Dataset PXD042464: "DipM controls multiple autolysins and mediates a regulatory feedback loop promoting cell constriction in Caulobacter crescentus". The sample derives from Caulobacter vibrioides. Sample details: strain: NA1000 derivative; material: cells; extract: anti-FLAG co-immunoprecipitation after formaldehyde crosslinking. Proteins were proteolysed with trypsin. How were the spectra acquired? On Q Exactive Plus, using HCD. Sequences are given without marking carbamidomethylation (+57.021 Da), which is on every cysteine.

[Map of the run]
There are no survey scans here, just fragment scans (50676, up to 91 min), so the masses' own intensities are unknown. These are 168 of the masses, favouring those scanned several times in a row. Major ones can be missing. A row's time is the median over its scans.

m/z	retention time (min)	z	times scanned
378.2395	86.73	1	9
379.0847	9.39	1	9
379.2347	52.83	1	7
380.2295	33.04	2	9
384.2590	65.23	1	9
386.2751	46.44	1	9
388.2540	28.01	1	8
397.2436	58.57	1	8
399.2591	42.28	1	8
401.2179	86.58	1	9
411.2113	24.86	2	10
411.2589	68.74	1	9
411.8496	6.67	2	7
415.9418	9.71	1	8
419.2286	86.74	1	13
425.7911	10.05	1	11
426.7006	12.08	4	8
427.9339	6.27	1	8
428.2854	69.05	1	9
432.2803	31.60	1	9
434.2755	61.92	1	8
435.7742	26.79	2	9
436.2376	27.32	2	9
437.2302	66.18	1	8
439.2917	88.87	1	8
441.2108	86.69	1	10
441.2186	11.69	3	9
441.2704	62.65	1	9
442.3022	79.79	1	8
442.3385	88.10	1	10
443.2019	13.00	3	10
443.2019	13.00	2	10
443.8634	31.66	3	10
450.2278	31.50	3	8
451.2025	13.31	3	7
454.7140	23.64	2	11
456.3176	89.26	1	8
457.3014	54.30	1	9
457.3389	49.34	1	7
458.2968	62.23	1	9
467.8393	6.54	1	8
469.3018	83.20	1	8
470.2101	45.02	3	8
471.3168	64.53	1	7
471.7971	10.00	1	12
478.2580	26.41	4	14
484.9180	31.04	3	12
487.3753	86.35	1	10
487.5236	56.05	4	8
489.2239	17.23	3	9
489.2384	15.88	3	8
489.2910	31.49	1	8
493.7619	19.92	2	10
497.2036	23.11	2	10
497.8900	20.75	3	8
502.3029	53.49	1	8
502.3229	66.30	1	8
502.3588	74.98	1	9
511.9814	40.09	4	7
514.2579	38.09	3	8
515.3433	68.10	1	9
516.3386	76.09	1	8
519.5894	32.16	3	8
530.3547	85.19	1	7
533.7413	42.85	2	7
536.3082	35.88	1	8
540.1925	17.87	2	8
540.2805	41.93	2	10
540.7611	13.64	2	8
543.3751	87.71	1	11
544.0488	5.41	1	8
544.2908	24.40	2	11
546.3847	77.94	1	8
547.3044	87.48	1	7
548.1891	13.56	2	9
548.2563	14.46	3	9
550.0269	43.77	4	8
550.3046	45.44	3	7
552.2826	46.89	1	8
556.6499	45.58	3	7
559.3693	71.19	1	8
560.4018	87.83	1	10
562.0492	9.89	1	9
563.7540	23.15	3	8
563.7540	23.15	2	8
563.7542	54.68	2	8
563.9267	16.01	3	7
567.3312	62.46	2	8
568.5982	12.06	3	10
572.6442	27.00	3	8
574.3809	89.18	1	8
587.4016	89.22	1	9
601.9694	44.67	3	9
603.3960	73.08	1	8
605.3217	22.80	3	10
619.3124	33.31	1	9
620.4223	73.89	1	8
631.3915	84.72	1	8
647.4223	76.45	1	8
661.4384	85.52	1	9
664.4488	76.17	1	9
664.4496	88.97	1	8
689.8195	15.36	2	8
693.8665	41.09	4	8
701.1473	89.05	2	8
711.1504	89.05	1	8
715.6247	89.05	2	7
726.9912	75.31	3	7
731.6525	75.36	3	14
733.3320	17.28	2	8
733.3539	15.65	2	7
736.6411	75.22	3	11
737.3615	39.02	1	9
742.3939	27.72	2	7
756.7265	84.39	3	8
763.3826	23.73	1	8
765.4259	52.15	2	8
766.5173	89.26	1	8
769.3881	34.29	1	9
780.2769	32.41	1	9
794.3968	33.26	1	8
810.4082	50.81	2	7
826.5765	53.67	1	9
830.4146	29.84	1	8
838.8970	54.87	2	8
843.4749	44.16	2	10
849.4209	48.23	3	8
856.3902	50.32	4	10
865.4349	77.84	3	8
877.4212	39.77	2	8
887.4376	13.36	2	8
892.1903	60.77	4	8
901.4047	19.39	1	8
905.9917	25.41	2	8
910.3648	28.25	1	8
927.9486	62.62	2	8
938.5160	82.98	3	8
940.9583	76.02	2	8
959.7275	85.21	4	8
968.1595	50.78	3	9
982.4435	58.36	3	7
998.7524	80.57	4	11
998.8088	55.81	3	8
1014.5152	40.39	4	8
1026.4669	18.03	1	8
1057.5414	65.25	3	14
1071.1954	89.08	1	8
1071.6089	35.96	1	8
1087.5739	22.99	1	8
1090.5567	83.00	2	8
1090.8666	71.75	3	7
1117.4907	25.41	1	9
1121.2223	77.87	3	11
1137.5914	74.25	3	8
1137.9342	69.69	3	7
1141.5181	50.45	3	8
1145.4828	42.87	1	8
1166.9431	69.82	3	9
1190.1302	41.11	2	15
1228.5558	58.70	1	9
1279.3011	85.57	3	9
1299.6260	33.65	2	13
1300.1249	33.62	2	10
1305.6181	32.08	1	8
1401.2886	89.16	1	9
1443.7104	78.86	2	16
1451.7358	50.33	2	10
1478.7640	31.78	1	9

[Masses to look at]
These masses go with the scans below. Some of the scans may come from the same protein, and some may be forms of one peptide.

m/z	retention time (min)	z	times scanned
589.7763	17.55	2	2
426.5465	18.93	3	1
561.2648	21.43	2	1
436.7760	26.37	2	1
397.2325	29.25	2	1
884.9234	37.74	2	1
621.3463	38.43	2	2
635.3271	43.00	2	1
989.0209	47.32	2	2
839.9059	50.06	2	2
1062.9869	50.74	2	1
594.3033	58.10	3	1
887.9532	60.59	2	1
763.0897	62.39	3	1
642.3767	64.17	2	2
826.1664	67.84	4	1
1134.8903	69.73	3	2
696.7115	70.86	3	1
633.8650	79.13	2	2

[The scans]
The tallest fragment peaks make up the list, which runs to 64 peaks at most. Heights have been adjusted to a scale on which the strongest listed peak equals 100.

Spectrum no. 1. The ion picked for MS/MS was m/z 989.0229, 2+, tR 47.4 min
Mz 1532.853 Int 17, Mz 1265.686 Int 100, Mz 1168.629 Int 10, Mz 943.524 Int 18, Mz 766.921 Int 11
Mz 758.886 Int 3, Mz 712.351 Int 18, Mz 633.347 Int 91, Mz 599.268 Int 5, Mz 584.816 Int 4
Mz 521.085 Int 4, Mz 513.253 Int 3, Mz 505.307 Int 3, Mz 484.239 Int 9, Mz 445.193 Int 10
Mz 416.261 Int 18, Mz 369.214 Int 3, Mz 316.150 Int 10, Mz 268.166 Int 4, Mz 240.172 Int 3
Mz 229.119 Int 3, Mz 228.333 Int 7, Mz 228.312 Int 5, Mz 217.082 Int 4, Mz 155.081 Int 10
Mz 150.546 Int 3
Interpreted peaks:
- 155.081: int(PG)
- 217.082: b2
- 229.119: int(VE)
- 268.166: int(PGL)
- 316.150: b3
- 416.261: y4
- 445.193: b4
- 584.816: y11 2+
- 599.268: b6
- 633.347: y12 2+
- 712.351: b7
- 766.921: y15 2+
- 943.524: y9
- 1168.629: y11
- 1265.686: y12
- 1532.853: y15
Peptide call: TDVEPGLPPQPTTLDGALR (confidence 90%)
Protein: Chitooligosaccharide deacetylase (CCNA_02236, A0A0H3CA64)

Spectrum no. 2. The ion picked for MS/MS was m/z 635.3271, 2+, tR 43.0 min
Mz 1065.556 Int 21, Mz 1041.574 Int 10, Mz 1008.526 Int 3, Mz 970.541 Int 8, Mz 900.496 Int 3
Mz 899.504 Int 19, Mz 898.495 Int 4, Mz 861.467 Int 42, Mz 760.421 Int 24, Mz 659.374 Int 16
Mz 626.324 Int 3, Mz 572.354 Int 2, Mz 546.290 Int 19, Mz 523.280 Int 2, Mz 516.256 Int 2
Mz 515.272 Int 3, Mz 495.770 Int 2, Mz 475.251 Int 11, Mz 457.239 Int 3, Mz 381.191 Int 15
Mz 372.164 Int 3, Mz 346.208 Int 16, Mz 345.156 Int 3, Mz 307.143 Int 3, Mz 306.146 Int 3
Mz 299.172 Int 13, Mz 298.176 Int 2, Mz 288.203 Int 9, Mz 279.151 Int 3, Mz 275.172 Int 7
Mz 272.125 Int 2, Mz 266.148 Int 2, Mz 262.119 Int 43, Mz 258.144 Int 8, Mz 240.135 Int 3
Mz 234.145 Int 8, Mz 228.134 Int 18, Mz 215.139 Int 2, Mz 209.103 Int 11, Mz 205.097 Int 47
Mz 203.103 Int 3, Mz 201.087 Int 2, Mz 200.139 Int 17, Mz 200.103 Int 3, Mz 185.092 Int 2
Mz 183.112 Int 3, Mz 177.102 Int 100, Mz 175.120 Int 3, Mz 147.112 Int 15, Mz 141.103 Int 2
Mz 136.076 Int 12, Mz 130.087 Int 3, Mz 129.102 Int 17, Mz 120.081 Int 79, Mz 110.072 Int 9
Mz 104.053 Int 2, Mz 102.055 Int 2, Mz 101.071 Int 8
Interpreted peaks:
- 101.071: Q immonium
- 102.055: E immonium
- 120.081: F immonium
- 129.102: y1-H2O
- 130.087: y1-NH3
- 147.112: y1
- 177.102: a2
- 185.092: int(TT-H2O)
- 200.103: int(AQ)
- 201.087: int(AE)
- 203.103: int(TT)
- 205.097: b2
- 215.139: int(TL)
- 258.144: y2-NH3
- 262.119: b3
- 272.125: int(AEA)
- 275.172: y2
- 306.146: int(GFT)
- 346.208: y3
- 457.239: y4-H2O
- 475.251: y4
- 495.770: y9-H2O 2+
- 546.290: y5
- 626.324: parent-H2O 2+
- 659.374: y6
- 760.421: y7
- 861.467: y8
- 1008.526: y9
- 1065.556: y10
Peptide call: GFGFTTLAEAQK (confidence 99%)
Protein: Chitooligosaccharide deacetylase (CCNA_02236, A0A0H3CA64)

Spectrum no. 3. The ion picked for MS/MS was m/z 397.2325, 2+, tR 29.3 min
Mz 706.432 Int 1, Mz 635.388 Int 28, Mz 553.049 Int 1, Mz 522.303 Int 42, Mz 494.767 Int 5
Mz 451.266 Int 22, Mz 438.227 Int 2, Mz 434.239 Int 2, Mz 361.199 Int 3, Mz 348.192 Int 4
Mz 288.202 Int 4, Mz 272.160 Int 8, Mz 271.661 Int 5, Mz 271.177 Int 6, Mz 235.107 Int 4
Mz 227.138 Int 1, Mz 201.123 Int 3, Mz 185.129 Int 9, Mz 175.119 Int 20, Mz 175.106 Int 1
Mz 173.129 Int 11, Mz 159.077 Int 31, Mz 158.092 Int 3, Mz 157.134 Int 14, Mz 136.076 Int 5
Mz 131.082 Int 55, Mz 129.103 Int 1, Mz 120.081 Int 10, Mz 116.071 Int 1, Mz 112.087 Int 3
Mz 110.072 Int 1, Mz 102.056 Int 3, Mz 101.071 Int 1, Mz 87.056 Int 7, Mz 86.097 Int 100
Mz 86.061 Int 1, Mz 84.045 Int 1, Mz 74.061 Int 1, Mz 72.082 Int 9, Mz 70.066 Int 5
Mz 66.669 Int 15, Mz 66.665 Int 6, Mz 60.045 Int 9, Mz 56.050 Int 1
Interpreted peaks:
- 60.045: a1
- 86.097: L/I immonium
- 112.087: R-NH3 immonium
- 131.082: a2
- 136.076: Y immonium
- 157.134: int(AL-CO)
- 158.092: y1-NH3
- 159.077: b2
- 175.119: y1
- 185.129: int(AL)
- 235.107: int(AY)
- 271.177: y2-NH3
- 272.160: b3
- 288.202: y2
- 348.192: int(LAY)
- 434.239: y3-NH3
- 451.266: y3
- 522.303: y4
- 635.388: y5
- 706.432: y6
Peptide call: SALAYLR (confidence 99%)
Protein: DUF2059 domain-containing protein (CCNA_02944, A0A0H3CB21)

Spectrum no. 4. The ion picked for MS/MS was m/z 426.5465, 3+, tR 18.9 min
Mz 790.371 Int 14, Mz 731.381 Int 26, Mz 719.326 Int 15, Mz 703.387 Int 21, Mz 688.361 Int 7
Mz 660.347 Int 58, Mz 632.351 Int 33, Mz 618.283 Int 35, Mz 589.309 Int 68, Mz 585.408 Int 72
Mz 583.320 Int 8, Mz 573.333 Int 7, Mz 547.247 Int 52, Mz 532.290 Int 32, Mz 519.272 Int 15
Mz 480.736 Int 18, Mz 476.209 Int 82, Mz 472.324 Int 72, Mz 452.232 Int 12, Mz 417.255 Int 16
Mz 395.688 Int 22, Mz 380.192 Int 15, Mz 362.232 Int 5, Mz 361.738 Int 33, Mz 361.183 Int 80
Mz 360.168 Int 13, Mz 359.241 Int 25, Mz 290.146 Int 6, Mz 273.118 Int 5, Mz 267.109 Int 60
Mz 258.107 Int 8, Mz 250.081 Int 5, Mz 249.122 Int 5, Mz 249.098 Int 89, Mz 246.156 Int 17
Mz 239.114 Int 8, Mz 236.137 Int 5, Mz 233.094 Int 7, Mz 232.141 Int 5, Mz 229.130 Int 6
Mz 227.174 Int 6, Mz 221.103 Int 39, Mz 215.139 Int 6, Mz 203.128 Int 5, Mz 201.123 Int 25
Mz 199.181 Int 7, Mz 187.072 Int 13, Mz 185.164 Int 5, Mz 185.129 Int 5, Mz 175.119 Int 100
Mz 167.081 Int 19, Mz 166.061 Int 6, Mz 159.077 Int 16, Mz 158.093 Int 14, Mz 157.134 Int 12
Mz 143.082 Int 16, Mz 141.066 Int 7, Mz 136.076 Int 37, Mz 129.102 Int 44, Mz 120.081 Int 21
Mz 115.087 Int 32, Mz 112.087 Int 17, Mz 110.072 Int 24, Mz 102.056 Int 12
Interpreted peaks:
- 112.087: R-NH3 immonium
- 120.081: F immonium
- 158.093: y1-NH3
- 175.119: y1
- 258.107: int(AAD)
- 273.118: y2-NH3
- 290.146: y2
- 361.183: y3
- 476.209: y4
- 532.290: b4
- 547.247: y5
- 589.309: b5
- 618.283: y6
- 632.351: a6
- 660.347: b6
- 703.387: a7
- 731.381: b7
Peptide call: RFLDGAAADADR (confidence 99%)
Protein: Chitooligosaccharide deacetylase (CCNA_02236, A0A0H3CA64)

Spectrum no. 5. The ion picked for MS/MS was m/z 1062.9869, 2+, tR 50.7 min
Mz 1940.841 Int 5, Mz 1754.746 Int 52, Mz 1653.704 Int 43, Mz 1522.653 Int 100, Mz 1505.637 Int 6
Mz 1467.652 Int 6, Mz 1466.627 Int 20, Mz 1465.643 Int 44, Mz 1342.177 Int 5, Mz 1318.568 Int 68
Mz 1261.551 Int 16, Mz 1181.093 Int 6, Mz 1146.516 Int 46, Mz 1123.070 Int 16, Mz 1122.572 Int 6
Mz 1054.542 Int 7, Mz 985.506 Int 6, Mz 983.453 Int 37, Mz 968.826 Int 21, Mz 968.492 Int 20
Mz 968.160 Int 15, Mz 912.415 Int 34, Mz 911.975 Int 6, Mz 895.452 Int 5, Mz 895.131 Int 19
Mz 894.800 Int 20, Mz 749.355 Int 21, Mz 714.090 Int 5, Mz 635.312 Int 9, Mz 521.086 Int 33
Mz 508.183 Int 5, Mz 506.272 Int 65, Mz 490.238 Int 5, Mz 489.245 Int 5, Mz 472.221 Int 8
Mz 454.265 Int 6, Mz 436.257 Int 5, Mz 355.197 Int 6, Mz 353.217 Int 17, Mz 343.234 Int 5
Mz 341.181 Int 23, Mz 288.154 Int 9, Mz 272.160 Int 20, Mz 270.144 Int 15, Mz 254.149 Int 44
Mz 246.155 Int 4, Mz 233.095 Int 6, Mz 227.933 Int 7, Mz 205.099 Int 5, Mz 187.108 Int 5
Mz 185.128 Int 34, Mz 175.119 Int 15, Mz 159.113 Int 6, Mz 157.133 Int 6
Interpreted peaks:
- 157.133: a2
- 159.113: int(SV-CO)
- 175.119: y1
- 185.128: b2
- 187.108: int(SV)
- 205.099: int(TM-CO)
- 233.095: int(TM)
- 246.155: y2
- 254.149: b3-H2O
- 270.144: int(SVT-H2O)
- 272.160: b3
- 288.154: int(SVT)
- 353.217: b4-H2O
- 454.265: b5-H2O
- 489.245: y4-NH3
- 506.272: y4
- 635.312: y5
- 749.355: y6
- 912.415: y7
- 983.453: y8
- 1146.516: y9
- 1261.551: y10
- 1318.568: y11
- 1465.643: y12
- 1505.637: y13-NH3
- 1522.653: y13
- 1653.704: y14
- 1754.746: y15
- 1940.841: y17
Peptide call: IASVTMGFGDYAYNEPYAR (confidence 99%)
Protein: Chitooligosaccharide deacetylase (CCNA_02236, A0A0H3CA64)

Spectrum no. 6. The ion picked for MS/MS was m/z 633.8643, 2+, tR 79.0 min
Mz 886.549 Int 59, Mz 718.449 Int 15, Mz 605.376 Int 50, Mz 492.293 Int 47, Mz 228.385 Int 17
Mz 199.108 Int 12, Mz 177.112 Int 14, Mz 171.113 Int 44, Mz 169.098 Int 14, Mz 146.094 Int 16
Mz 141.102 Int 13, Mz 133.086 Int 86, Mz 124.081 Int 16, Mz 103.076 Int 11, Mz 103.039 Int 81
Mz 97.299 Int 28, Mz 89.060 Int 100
Interpreted peaks:
- 492.293: y4
- 605.376: y5
- 718.449: y6
- 886.549: y8
Peptide call: (pyro)-QAPTPALLGFLR (confidence 90%)
Protein: DUF2059 domain-containing protein (CCNA_02944, A0A0H3CB21)

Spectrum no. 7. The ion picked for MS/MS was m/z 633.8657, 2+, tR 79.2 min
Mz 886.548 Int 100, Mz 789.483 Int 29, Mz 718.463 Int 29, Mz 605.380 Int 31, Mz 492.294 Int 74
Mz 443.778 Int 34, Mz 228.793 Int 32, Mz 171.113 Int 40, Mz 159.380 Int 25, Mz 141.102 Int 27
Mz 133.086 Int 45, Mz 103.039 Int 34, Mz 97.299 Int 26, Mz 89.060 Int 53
Same precursor as scan 6 and at about the same time. Recurring here: scan 6's y4, y5, y6 and y8.
Interpreted peaks:
- 171.113: int(LG)
- 443.778: y8 2+
- 492.294: y4
- 605.380: y5
- 718.463: y6
- 789.483: y7
- 886.548: y8
Peptide call: (pyro)-QAPTPALLGFLR (confidence 90%)
Protein: DUF2059 domain-containing protein (CCNA_02944, A0A0H3CB21)

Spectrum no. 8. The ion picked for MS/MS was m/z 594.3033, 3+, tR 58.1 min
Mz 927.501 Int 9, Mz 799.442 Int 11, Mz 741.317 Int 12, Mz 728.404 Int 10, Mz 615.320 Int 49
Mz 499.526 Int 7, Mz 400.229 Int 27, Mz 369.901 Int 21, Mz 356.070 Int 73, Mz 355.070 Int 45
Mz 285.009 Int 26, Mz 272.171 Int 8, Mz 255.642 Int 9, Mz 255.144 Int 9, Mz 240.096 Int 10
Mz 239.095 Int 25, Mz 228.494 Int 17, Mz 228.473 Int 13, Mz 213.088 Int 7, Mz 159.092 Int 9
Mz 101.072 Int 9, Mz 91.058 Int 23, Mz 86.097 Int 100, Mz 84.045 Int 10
Interpreted peaks:
- 84.045: Q-NH3 immonium
- 86.097: L/I immonium
- 101.072: Q immonium
- 159.092: W immonium
- 213.088: int(DP)
- 255.144: y2-NH3
- 272.171: y2
- 400.229: y4
- 615.320: y6
- 728.404: y7
- 741.317: b7
- 799.442: y8
- 927.501: y9
Peptide call: IGGDPDWLQAISQGAPR (confidence 90%)
Protein: DUF2059 domain-containing protein (CCNA_02944, A0A0H3CB21)

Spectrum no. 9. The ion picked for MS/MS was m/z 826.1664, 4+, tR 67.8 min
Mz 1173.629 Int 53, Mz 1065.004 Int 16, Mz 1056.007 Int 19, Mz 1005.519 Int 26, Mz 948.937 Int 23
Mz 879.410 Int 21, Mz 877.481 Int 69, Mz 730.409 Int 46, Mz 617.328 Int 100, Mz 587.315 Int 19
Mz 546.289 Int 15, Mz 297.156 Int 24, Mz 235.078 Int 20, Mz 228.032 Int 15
Interpreted peaks:
- 297.156: int(PAQ)
- 546.289: y4
- 587.315: y10 2+
- 617.328: y5
- 730.409: y6
- 877.481: y7
- 948.937: b18-H2O 2+
- 1005.519: y8
- 1056.007: b20-H2O 2+
- 1065.004: b20 2+
- 1173.629: y10
Peptide call: DAGQPLGNHTWSHQNLASLTPAQFIAEIER (confidence 60%) / another sequence or form (confidence 40%)
Protein: Chitooligosaccharide deacetylase (CCNA_02236, A0A0H3CA64), if the peptide is right

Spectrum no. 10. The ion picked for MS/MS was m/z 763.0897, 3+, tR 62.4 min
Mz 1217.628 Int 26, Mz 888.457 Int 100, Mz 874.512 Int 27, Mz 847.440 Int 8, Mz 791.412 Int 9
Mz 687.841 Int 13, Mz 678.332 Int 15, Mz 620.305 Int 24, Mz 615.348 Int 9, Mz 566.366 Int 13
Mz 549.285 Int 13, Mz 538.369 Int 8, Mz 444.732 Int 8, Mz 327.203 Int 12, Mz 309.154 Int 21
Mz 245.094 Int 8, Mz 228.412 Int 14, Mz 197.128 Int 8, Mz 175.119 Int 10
Interpreted peaks:
- 175.119: y1
- 197.128: int(PV)
- 309.154: int(PPN)
- 444.732: y7 2+
- 538.369: a6
- 549.285: y4
- 566.366: b6
- 620.305: int(PPNPVD)
- 678.332: y5
- 791.412: y6
- 874.512: b9
- 888.457: y7
- 1217.628: y10
Peptide call: AKGLPVPPNPVDLTPLETLCR (confidence 90%)
Protein: Chitooligosaccharide deacetylase (CCNA_02236, A0A0H3CA64)

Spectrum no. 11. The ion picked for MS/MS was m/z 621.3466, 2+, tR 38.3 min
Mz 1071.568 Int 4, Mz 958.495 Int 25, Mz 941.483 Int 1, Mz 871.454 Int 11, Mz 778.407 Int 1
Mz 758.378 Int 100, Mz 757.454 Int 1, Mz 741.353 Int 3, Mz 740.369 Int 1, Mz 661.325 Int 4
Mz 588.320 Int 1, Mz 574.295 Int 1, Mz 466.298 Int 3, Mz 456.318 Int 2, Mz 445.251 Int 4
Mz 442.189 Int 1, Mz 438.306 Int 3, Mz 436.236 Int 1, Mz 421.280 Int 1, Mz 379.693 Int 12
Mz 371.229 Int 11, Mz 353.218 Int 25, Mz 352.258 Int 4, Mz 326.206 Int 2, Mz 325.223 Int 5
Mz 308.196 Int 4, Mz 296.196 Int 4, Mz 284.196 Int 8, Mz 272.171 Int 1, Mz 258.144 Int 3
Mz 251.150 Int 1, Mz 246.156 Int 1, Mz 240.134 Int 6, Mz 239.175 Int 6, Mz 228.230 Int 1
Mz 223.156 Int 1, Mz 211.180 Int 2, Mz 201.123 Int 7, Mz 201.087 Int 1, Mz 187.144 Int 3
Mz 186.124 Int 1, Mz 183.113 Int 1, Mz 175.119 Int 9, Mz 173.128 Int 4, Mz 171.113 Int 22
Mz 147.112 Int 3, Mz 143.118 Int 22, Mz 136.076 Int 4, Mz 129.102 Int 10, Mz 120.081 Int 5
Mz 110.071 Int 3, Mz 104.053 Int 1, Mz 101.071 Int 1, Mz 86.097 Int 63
Interpreted peaks:
- 86.097: L/I immonium
- 101.071: Q immonium
- 143.118: a2
- 171.113: b2
- 173.128: int(LS-CO)
- 175.119: y1
- 183.113: int(LS-H2O)
- 201.123: int(LS)
- 246.156: y2
- 284.196: b3
- 353.218: b4-H2O
- 371.229: b4
- 379.693: y7 2+
- 436.236: y8 2+
- 442.189: int(PSEQ)
- 445.251: y4
- 466.298: b5-H2O
- 574.295: y5
- 661.325: y6
- 740.369: y7-H2O
- 741.353: y7-NH3
- 758.378: y7
- 871.454: y8
- 958.495: y9
- 1071.568: y10
Peptide call: GILSLPSEQAAR (confidence 99%)
Protein: DUF2059 domain-containing protein (CCNA_02944, A0A0H3CB21)

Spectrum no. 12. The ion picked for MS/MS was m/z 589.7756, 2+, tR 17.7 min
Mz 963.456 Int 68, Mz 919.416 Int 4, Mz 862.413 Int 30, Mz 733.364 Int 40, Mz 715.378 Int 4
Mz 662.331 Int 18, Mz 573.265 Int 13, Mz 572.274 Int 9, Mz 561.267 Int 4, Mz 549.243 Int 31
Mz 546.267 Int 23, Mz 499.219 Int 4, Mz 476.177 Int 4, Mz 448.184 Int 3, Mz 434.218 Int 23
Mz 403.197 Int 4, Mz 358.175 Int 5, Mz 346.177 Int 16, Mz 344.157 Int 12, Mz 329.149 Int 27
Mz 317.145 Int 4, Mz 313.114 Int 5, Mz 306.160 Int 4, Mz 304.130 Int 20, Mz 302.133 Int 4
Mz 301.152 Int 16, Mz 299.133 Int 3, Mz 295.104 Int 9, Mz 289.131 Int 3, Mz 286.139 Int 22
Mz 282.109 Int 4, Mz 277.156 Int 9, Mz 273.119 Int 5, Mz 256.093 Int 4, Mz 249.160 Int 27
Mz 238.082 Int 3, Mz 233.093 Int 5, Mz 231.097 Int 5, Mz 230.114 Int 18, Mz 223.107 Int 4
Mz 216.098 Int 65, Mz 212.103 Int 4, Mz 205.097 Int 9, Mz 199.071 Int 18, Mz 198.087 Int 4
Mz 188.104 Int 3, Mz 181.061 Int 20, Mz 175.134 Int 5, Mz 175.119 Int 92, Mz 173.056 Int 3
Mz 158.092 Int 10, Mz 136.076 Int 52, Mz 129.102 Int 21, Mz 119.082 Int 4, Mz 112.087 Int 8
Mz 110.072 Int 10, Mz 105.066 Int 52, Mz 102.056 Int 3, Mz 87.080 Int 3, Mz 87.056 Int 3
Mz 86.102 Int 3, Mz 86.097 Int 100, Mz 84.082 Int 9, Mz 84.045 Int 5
Interpreted peaks:
- 84.045: E-H2O immonium
- 86.097: L/I immonium
- 102.056: E immonium
- 112.087: R-NH3 immonium
- 158.092: y1-NH3
- 175.119: y1
- 188.104: a2
- 198.087: b2-H2O
- 199.071: b2-NH3
- 212.103: int(QT-H2O)
- 216.098: b2
- 230.114: int(QT)
- 231.097: int(TE)
- 289.131: y2-NH3
- 299.133: b3-H2O
- 302.133: int(TEA)
- 306.160: y2
- 317.145: b3
- 434.218: y3
- 499.219: b5-H2O
- 546.267: y9 2+
- 549.243: y4
- 662.331: y5
- 733.364: y6
- 862.413: y7
- 963.456: y8
Peptide call: SQTEAIDQMR (confidence 99%)
Protein: DUF2059 domain-containing protein (CCNA_02944, A0A0H3CB21)

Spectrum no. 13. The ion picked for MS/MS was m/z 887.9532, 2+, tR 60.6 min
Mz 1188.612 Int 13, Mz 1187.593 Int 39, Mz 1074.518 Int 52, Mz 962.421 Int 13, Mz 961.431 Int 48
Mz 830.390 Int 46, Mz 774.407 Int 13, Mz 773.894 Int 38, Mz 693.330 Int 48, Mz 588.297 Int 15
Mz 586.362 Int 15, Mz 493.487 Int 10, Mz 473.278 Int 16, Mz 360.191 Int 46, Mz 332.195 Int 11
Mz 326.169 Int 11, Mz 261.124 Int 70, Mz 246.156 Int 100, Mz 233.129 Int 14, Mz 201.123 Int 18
Interpreted peaks:
- 201.123: a2
- 233.129: int(PY-CO)
- 246.156: y2
- 261.124: int(PY)
- 326.169: b3
- 360.191: int(PYV)
- 473.278: int(IPYV)
- 586.362: int(PYVLL)
- 588.297: b5
- 693.330: y7
- 773.894: y14 2+
- 830.390: y8
- 961.431: y9
- 1074.518: y10
- 1187.593: y11
Peptide call: DIPYVLLMHGGAFDAR (confidence 99%)
Protein: Chitooligosaccharide deacetylase (CCNA_02236, A0A0H3CA64)

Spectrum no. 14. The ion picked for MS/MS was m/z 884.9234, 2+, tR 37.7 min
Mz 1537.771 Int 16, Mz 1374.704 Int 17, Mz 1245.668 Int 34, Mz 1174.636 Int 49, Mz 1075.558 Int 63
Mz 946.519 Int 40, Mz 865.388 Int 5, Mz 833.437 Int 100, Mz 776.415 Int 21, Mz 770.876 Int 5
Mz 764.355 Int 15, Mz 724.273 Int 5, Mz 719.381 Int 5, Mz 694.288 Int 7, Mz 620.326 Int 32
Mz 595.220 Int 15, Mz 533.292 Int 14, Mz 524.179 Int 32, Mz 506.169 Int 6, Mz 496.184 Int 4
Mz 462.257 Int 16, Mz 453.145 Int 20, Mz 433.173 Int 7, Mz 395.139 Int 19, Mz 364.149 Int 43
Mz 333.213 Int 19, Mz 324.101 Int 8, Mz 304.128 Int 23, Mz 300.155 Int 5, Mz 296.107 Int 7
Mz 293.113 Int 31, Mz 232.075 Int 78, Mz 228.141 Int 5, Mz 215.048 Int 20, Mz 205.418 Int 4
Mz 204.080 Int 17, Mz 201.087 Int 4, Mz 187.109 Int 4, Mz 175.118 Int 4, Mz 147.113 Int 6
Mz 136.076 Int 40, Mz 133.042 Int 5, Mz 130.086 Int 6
Interpreted peaks:
- 130.086: y1-NH3
- 133.042: C(cam) immonium
- 136.076: Y immonium
- 147.113: y1
- 187.109: int(VS)
- 201.087: int(EA)
- 204.080: a2
- 232.075: b2
- 293.113: int(YE)
- 296.107: int(CY-CO)
- 300.155: int(EAV)
- 324.101: int(CY)
- 333.213: y3
- 364.149: int(YEA)
- 395.139: b3
- 453.145: int(CYE)
- 462.257: y4
- 496.184: a4
- 506.169: b4-H2O
- 524.179: b4
- 533.292: y5
- 595.220: b5
- 620.326: y6
- 694.288: b6
- 776.415: y8
- 833.437: y9
- 946.519: y10
- 1075.558: y11
- 1174.636: y12
- 1245.668: y13
- 1374.704: y14
- 1537.771: y15
Peptide call: ACYEAVELGGVSAESVK (confidence 99%)
Protein: DUF2059 domain-containing protein (CCNA_02944, A0A0H3CB21)

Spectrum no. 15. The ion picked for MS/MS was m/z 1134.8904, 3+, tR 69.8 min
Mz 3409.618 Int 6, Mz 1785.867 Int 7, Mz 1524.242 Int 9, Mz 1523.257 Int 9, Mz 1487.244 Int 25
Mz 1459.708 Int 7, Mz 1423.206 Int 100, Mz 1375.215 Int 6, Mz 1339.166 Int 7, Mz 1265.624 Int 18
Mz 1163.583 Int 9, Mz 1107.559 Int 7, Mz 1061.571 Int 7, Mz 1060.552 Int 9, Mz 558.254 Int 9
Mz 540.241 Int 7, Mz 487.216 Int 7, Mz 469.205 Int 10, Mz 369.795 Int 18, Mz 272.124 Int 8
Interpreted peaks:
- 272.124: int(AEA)
- 469.205: b6-H2O
- 487.216: b6
- 540.241: b7-H2O
- 558.254: b7
- 1060.552: y9
- 1163.583: y20 2+
- 1265.624: y22 2+
- 1339.166: y23 2+
- 1423.206: y25 2+
- 1487.244: y27 2+
Peptide call: ASAEAGAPAFGFINAVQNEREPDSAPVLTMWR (confidence 60%) / another sequence or form (confidence 40%)
Protein: Chitooligosaccharide deacetylase (CCNA_02236, A0A0H3CA64), if the peptide is right

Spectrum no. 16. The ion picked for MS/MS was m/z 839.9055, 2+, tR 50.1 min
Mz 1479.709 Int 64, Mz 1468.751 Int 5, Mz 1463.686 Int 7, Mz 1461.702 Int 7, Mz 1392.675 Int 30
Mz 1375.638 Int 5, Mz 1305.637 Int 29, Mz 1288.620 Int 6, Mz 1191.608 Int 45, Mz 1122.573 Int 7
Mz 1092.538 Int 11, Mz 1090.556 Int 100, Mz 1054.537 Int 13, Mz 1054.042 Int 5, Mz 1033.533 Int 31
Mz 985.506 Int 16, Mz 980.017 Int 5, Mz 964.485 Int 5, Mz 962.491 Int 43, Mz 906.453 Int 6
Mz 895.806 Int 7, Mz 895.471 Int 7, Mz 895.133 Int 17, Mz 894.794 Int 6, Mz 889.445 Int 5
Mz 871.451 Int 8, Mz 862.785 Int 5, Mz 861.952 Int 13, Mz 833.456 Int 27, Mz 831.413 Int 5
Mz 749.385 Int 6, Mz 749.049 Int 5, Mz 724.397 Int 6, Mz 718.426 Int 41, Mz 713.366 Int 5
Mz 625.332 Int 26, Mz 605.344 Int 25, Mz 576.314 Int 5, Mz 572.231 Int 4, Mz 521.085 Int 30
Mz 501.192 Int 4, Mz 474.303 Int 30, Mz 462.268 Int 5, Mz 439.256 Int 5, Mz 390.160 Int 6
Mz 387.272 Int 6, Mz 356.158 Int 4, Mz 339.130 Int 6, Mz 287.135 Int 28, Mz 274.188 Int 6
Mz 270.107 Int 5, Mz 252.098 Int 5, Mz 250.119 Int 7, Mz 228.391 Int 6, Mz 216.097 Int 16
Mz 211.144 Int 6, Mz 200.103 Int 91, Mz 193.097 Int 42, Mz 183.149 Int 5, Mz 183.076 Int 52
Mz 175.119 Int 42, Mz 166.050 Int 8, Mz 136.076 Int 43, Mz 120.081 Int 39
Interpreted peaks:
- 175.119: y1
- 183.076: b2-NH3
- 200.103: b2
- 216.097: int(QS)
- 270.107: b3-NH3
- 274.188: y2
- 287.135: b3
- 356.158: b4-H2O
- 387.272: y3
- 390.160: int(SSNT)
- 474.303: y4
- 572.231: b6-NH3
- 605.344: y5
- 718.426: y6
- 833.456: y7
- 962.491: y8
- 1033.533: y9
- 1090.556: y10
- 1191.608: y11
- 1288.620: y12-NH3
- 1305.637: y12
- 1392.675: y13
- 1461.702: y14-H2O
- 1479.709: y14
Peptide call: AQSSNTGAEDLMSLVR (confidence 99%)
Protein: DUF2059 domain-containing protein (CCNA_02944, A0A0H3CB21)

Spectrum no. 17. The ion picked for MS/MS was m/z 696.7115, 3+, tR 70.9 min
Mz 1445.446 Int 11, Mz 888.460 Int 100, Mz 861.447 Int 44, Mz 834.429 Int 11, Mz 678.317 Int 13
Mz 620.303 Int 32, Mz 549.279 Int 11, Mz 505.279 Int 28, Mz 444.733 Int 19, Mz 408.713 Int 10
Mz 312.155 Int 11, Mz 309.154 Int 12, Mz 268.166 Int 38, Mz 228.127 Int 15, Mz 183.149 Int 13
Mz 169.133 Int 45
Relative to scan 10, the neutral mass is about 199.13 Da lighter. Recurring here: scan 10's y4, y5, y7 and y7 2+.
Interpreted peaks:
- 268.166: b3
- 309.154: int(PPN)
- 312.155: int(PVD)
- 444.733: y7 2+
- 505.279: int(PVPPN)
- 549.279: y4
- 620.303: int(PPNPVD)
- 678.317: y5
- 861.447: y15 2+
- 888.460: y7
Peptide call: GLPVPPNPVDLTPLETLCR (confidence 90%)
Protein: Chitooligosaccharide deacetylase (CCNA_02236, A0A0H3CA64)

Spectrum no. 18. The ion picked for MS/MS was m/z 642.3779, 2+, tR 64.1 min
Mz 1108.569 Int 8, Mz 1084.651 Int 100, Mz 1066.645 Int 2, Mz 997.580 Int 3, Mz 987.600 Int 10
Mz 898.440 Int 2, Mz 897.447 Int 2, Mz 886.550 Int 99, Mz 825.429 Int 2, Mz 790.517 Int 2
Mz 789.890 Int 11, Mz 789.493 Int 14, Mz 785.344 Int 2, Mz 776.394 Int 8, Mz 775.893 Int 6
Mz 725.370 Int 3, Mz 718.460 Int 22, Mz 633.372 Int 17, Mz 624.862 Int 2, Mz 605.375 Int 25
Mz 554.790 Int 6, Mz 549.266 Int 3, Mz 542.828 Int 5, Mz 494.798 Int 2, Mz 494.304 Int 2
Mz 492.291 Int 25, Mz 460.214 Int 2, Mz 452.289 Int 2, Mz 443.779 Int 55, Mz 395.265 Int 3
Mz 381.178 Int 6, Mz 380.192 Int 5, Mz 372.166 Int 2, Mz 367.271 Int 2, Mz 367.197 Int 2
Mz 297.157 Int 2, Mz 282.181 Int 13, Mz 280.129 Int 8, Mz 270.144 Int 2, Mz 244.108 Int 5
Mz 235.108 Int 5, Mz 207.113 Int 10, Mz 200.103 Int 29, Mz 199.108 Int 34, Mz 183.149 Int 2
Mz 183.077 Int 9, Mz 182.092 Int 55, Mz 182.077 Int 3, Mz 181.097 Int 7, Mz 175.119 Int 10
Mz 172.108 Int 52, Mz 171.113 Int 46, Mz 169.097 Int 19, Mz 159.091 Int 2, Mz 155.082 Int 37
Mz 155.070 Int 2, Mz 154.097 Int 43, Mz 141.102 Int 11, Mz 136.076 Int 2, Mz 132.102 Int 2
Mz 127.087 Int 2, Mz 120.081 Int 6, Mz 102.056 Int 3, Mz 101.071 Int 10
Compared with scan 7, this peptide measures about 17.02 Da heavier. The peaks in common include that scan's y4, y5, y6, y7, y8 and y8 2+.
Interpreted peaks:
- 101.071: a1
- 120.081: F immonium
- 141.102: int(AP-CO)
- 169.097: int(AP)
- 171.113: int(LG)
- 172.108: a2
- 175.119: y1
- 181.097: int(PT-H2O)
- 182.092: b2-H2O
- 183.077: b2-NH3
- 199.108: int(PT)
- 200.103: b2
- 270.144: int(APT)
- 280.129: b3-NH3
- 282.181: int(PAL)
- 297.157: b3
- 367.197: int(APTP)
- 380.192: b4-H2O
- 381.178: b4-NH3
- 395.265: int(PALL)
- 443.779: y8 2+
- 452.289: int(PALLG)
- 492.291: y4
- 494.304: y9 2+
- 542.828: y10 2+
- 549.266: b6-NH3
- 605.375: y5
- 633.372: parent-H2O 2+
- 718.460: y6
- 789.493: y7
- 886.550: y8
- 987.600: y9
- 1066.645: y10-H2O
- 1084.651: y10
Peptide call: QAPTPALLGFLR (confidence 99%)
Protein: DUF2059 domain-containing protein (CCNA_02944, A0A0H3CB21)

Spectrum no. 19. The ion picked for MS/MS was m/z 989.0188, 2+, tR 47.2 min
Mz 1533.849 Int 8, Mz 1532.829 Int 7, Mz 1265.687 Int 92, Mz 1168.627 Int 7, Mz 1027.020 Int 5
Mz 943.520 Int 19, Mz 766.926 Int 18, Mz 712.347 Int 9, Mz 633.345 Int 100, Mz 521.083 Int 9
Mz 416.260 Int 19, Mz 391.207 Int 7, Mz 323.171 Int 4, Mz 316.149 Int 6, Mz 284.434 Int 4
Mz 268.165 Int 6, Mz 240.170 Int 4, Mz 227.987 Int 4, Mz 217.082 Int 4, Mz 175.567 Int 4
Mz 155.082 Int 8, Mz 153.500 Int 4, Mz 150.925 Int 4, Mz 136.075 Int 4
Same precursor as scan 1 and at about the same time. The peaks in common include scan 1's b7, y4, y9, y11, y12, y12 2+, y15 and y15 2+.
Interpreted peaks:
- 155.082: int(PG)
- 217.082: b2
- 268.165: int(PGL)
- 316.149: b3
- 323.171: int(PPQ)
- 416.260: y4
- 633.345: y12 2+
- 712.347: b7
- 766.926: y15 2+
- 943.520: y9
- 1168.627: y11
- 1265.687: y12
- 1532.829: y15
Peptide call: TDVEPGLPPQPTTLDGALR (confidence 90%)
Protein: Chitooligosaccharide deacetylase (CCNA_02236, A0A0H3CA64)

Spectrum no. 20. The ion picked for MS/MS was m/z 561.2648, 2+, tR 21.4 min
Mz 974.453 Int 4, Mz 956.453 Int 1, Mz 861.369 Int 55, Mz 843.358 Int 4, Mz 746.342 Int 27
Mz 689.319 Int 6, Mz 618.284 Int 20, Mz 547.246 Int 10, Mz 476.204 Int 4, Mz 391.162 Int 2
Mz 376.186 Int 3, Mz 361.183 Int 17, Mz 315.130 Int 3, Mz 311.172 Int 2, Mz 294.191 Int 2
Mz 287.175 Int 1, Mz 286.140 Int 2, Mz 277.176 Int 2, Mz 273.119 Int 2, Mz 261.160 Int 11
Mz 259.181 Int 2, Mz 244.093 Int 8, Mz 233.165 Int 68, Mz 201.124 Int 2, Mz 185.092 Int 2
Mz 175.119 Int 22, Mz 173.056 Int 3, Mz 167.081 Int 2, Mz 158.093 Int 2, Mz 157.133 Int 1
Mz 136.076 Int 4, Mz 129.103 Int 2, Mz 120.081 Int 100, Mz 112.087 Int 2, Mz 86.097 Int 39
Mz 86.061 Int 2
Compared with scan 4, this peptide measures about 156.10 Da lighter. The peaks in common include scan 4's y1, y3, y5 and y6. Moved by the same mass: scan 4's b4 to 376.186 (b3 here).
Interpreted peaks:
- 86.097: L/I immonium
- 112.087: R-NH3 immonium
- 120.081: F immonium
- 158.093: y1-NH3
- 173.056: int(DG)
- 175.119: y1
- 233.165: a2
- 244.093: int(DGA)
- 261.160: b2
- 273.119: y2-NH3
- 286.140: int(LDG)
- 315.130: int(DGAA)
- 361.183: y3
- 376.186: b3
- 547.246: y5
- 618.284: y6
- 689.319: y7
- 746.342: y8
- 843.358: y9-H2O
- 861.369: y9
- 974.453: y10
Peptide call: FLDGAAADADR (confidence 99%)
Protein: Chitooligosaccharide deacetylase (CCNA_02236, A0A0H3CA64)

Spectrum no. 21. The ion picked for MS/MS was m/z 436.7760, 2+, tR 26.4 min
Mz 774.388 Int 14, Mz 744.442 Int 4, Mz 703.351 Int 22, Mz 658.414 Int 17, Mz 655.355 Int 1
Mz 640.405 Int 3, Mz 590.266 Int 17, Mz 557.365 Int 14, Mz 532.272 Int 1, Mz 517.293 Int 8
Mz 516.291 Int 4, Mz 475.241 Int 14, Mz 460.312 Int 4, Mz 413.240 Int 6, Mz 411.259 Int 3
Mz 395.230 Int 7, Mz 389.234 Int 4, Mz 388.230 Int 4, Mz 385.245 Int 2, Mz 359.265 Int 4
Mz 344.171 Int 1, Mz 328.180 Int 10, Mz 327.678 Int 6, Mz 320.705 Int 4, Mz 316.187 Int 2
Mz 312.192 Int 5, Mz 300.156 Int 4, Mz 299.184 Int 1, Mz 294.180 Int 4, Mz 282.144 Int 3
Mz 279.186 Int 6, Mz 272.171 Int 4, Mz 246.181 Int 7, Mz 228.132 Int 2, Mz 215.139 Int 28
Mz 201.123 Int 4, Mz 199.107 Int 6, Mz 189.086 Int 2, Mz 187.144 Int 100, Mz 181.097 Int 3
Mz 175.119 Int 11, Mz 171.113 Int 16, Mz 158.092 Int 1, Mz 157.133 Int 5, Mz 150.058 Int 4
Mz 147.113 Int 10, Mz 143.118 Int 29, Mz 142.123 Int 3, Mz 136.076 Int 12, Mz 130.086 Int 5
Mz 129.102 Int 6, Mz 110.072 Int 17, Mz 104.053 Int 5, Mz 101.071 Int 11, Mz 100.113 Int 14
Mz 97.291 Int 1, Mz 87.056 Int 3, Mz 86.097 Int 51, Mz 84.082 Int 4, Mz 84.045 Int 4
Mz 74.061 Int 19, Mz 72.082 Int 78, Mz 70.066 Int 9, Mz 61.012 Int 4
Interpreted peaks:
- 70.066: P immonium
- 72.082: V immonium
- 74.061: a1
- 84.082: K-NH3 immonium
- 86.097: L/I immonium
- 129.102: y1-H2O
- 130.086: y1-NH3
- 147.113: y1
- 181.097: int(TP-H2O)
- 187.144: a2
- 199.107: int(TP)
- 215.139: b2
- 246.181: y2
- 279.186: y5 2+
- 282.144: int(TPT-H2O)
- 294.180: int(LTP-H2O)
- 300.156: int(TPT)
- 312.192: int(LTP)
- 316.187: b3
- 320.705: y6-H2O 2+
- 359.265: y3
- 385.245: a4
- 395.230: b4-H2O
- 411.259: int(PTIV)
- 413.240: b4
- 460.312: y4
- 557.365: y5
- 640.405: y6-H2O
- 658.414: y6
Peptide call: TLTPTIVK (confidence 99%)
Protein: DUF2059 domain-containing protein (CCNA_02944, A0A0H3CB21)
Probably mixed in: VAIDNWR/2 at m/z 437.23, with b2 171.113, y1 175.119, y3 475.241, y4 590.266, y5 703.351, y6 774.388

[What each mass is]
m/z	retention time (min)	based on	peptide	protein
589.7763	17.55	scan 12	SQTEAIDQMR	DUF2059 domain-containing protein (A0A0H3CB21)
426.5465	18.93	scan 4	RFLDGAAADADR	Chitooligosaccharide deacetylase (A0A0H3CA64)
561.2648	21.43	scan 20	FLDGAAADADR	Chitooligosaccharide deacetylase (A0A0H3CA64)
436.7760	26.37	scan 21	TLTPTIVK	DUF2059 domain-containing protein (A0A0H3CB21)
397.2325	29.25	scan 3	SALAYLR	DUF2059 domain-containing protein (A0A0H3CB21)
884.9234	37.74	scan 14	ACYEAVELGGVSAESVK	DUF2059 domain-containing protein (A0A0H3CB21)
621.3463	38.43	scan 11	GILSLPSEQAAR	DUF2059 domain-containing protein (A0A0H3CB21)
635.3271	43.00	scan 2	GFGFTTLAEAQK	Chitooligosaccharide deacetylase (A0A0H3CA64)
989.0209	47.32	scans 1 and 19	TDVEPGLPPQPTTLDGALR	Chitooligosaccharide deacetylase (A0A0H3CA64)
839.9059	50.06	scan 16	AQSSNTGAEDLMSLVR	DUF2059 domain-containing protein (A0A0H3CB21)
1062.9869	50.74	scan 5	IASVTMGFGDYAYNEPYAR	Chitooligosaccharide deacetylase (A0A0H3CA64)
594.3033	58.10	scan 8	IGGDPDWLQAISQGAPR	DUF2059 domain-containing protein (A0A0H3CB21)
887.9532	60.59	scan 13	DIPYVLLMHGGAFDAR	Chitooligosaccharide deacetylase (A0A0H3CA64)
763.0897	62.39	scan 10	AKGLPVPPNPVDLTPLETLCR	Chitooligosaccharide deacetylase (A0A0H3CA64)
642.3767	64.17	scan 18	QAPTPALLGFLR	DUF2059 domain-containing protein (A0A0H3CB21)
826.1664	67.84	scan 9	DAGQPLGNHTWSHQNLASLTPAQFIAEIER (uncertain)	Chitooligosaccharide deacetylase (A0A0H3CA64), if the peptide is right
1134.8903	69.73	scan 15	ASAEAGAPAFGFINAVQNEREPDSAPVLTMWR (uncertain)	Chitooligosaccharide deacetylase (A0A0H3CA64), if the peptide is right
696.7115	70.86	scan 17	GLPVPPNPVDLTPLETLCR	Chitooligosaccharide deacetylase (A0A0H3CA64)
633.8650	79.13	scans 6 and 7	(pyro)-QAPTPALLGFLR	DUF2059 domain-containing protein (A0A0H3CB21)

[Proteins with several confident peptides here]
- Scans 1, 2, 4, 5, 10, 13, 17, 19 and 20: 8 peptides of Chitooligosaccharide deacetylase (CCNA_02236, A0A0H3CA64). These scans cover residues 160-178, 194-205, 217-232, 245-256 and 262-301 of its 301 residues. Scans 9 and 15 may belong here too.
- Scans 3, 6, 7, 8, 11, 12, 14, 16, 18 and 21: 8 peptides of DUF2059 domain-containing protein (CCNA_02944, A0A0H3CB21). These scans cover residues 43-58, 106-127, 133-157, 198-214 and 224-242 of its 246 residues.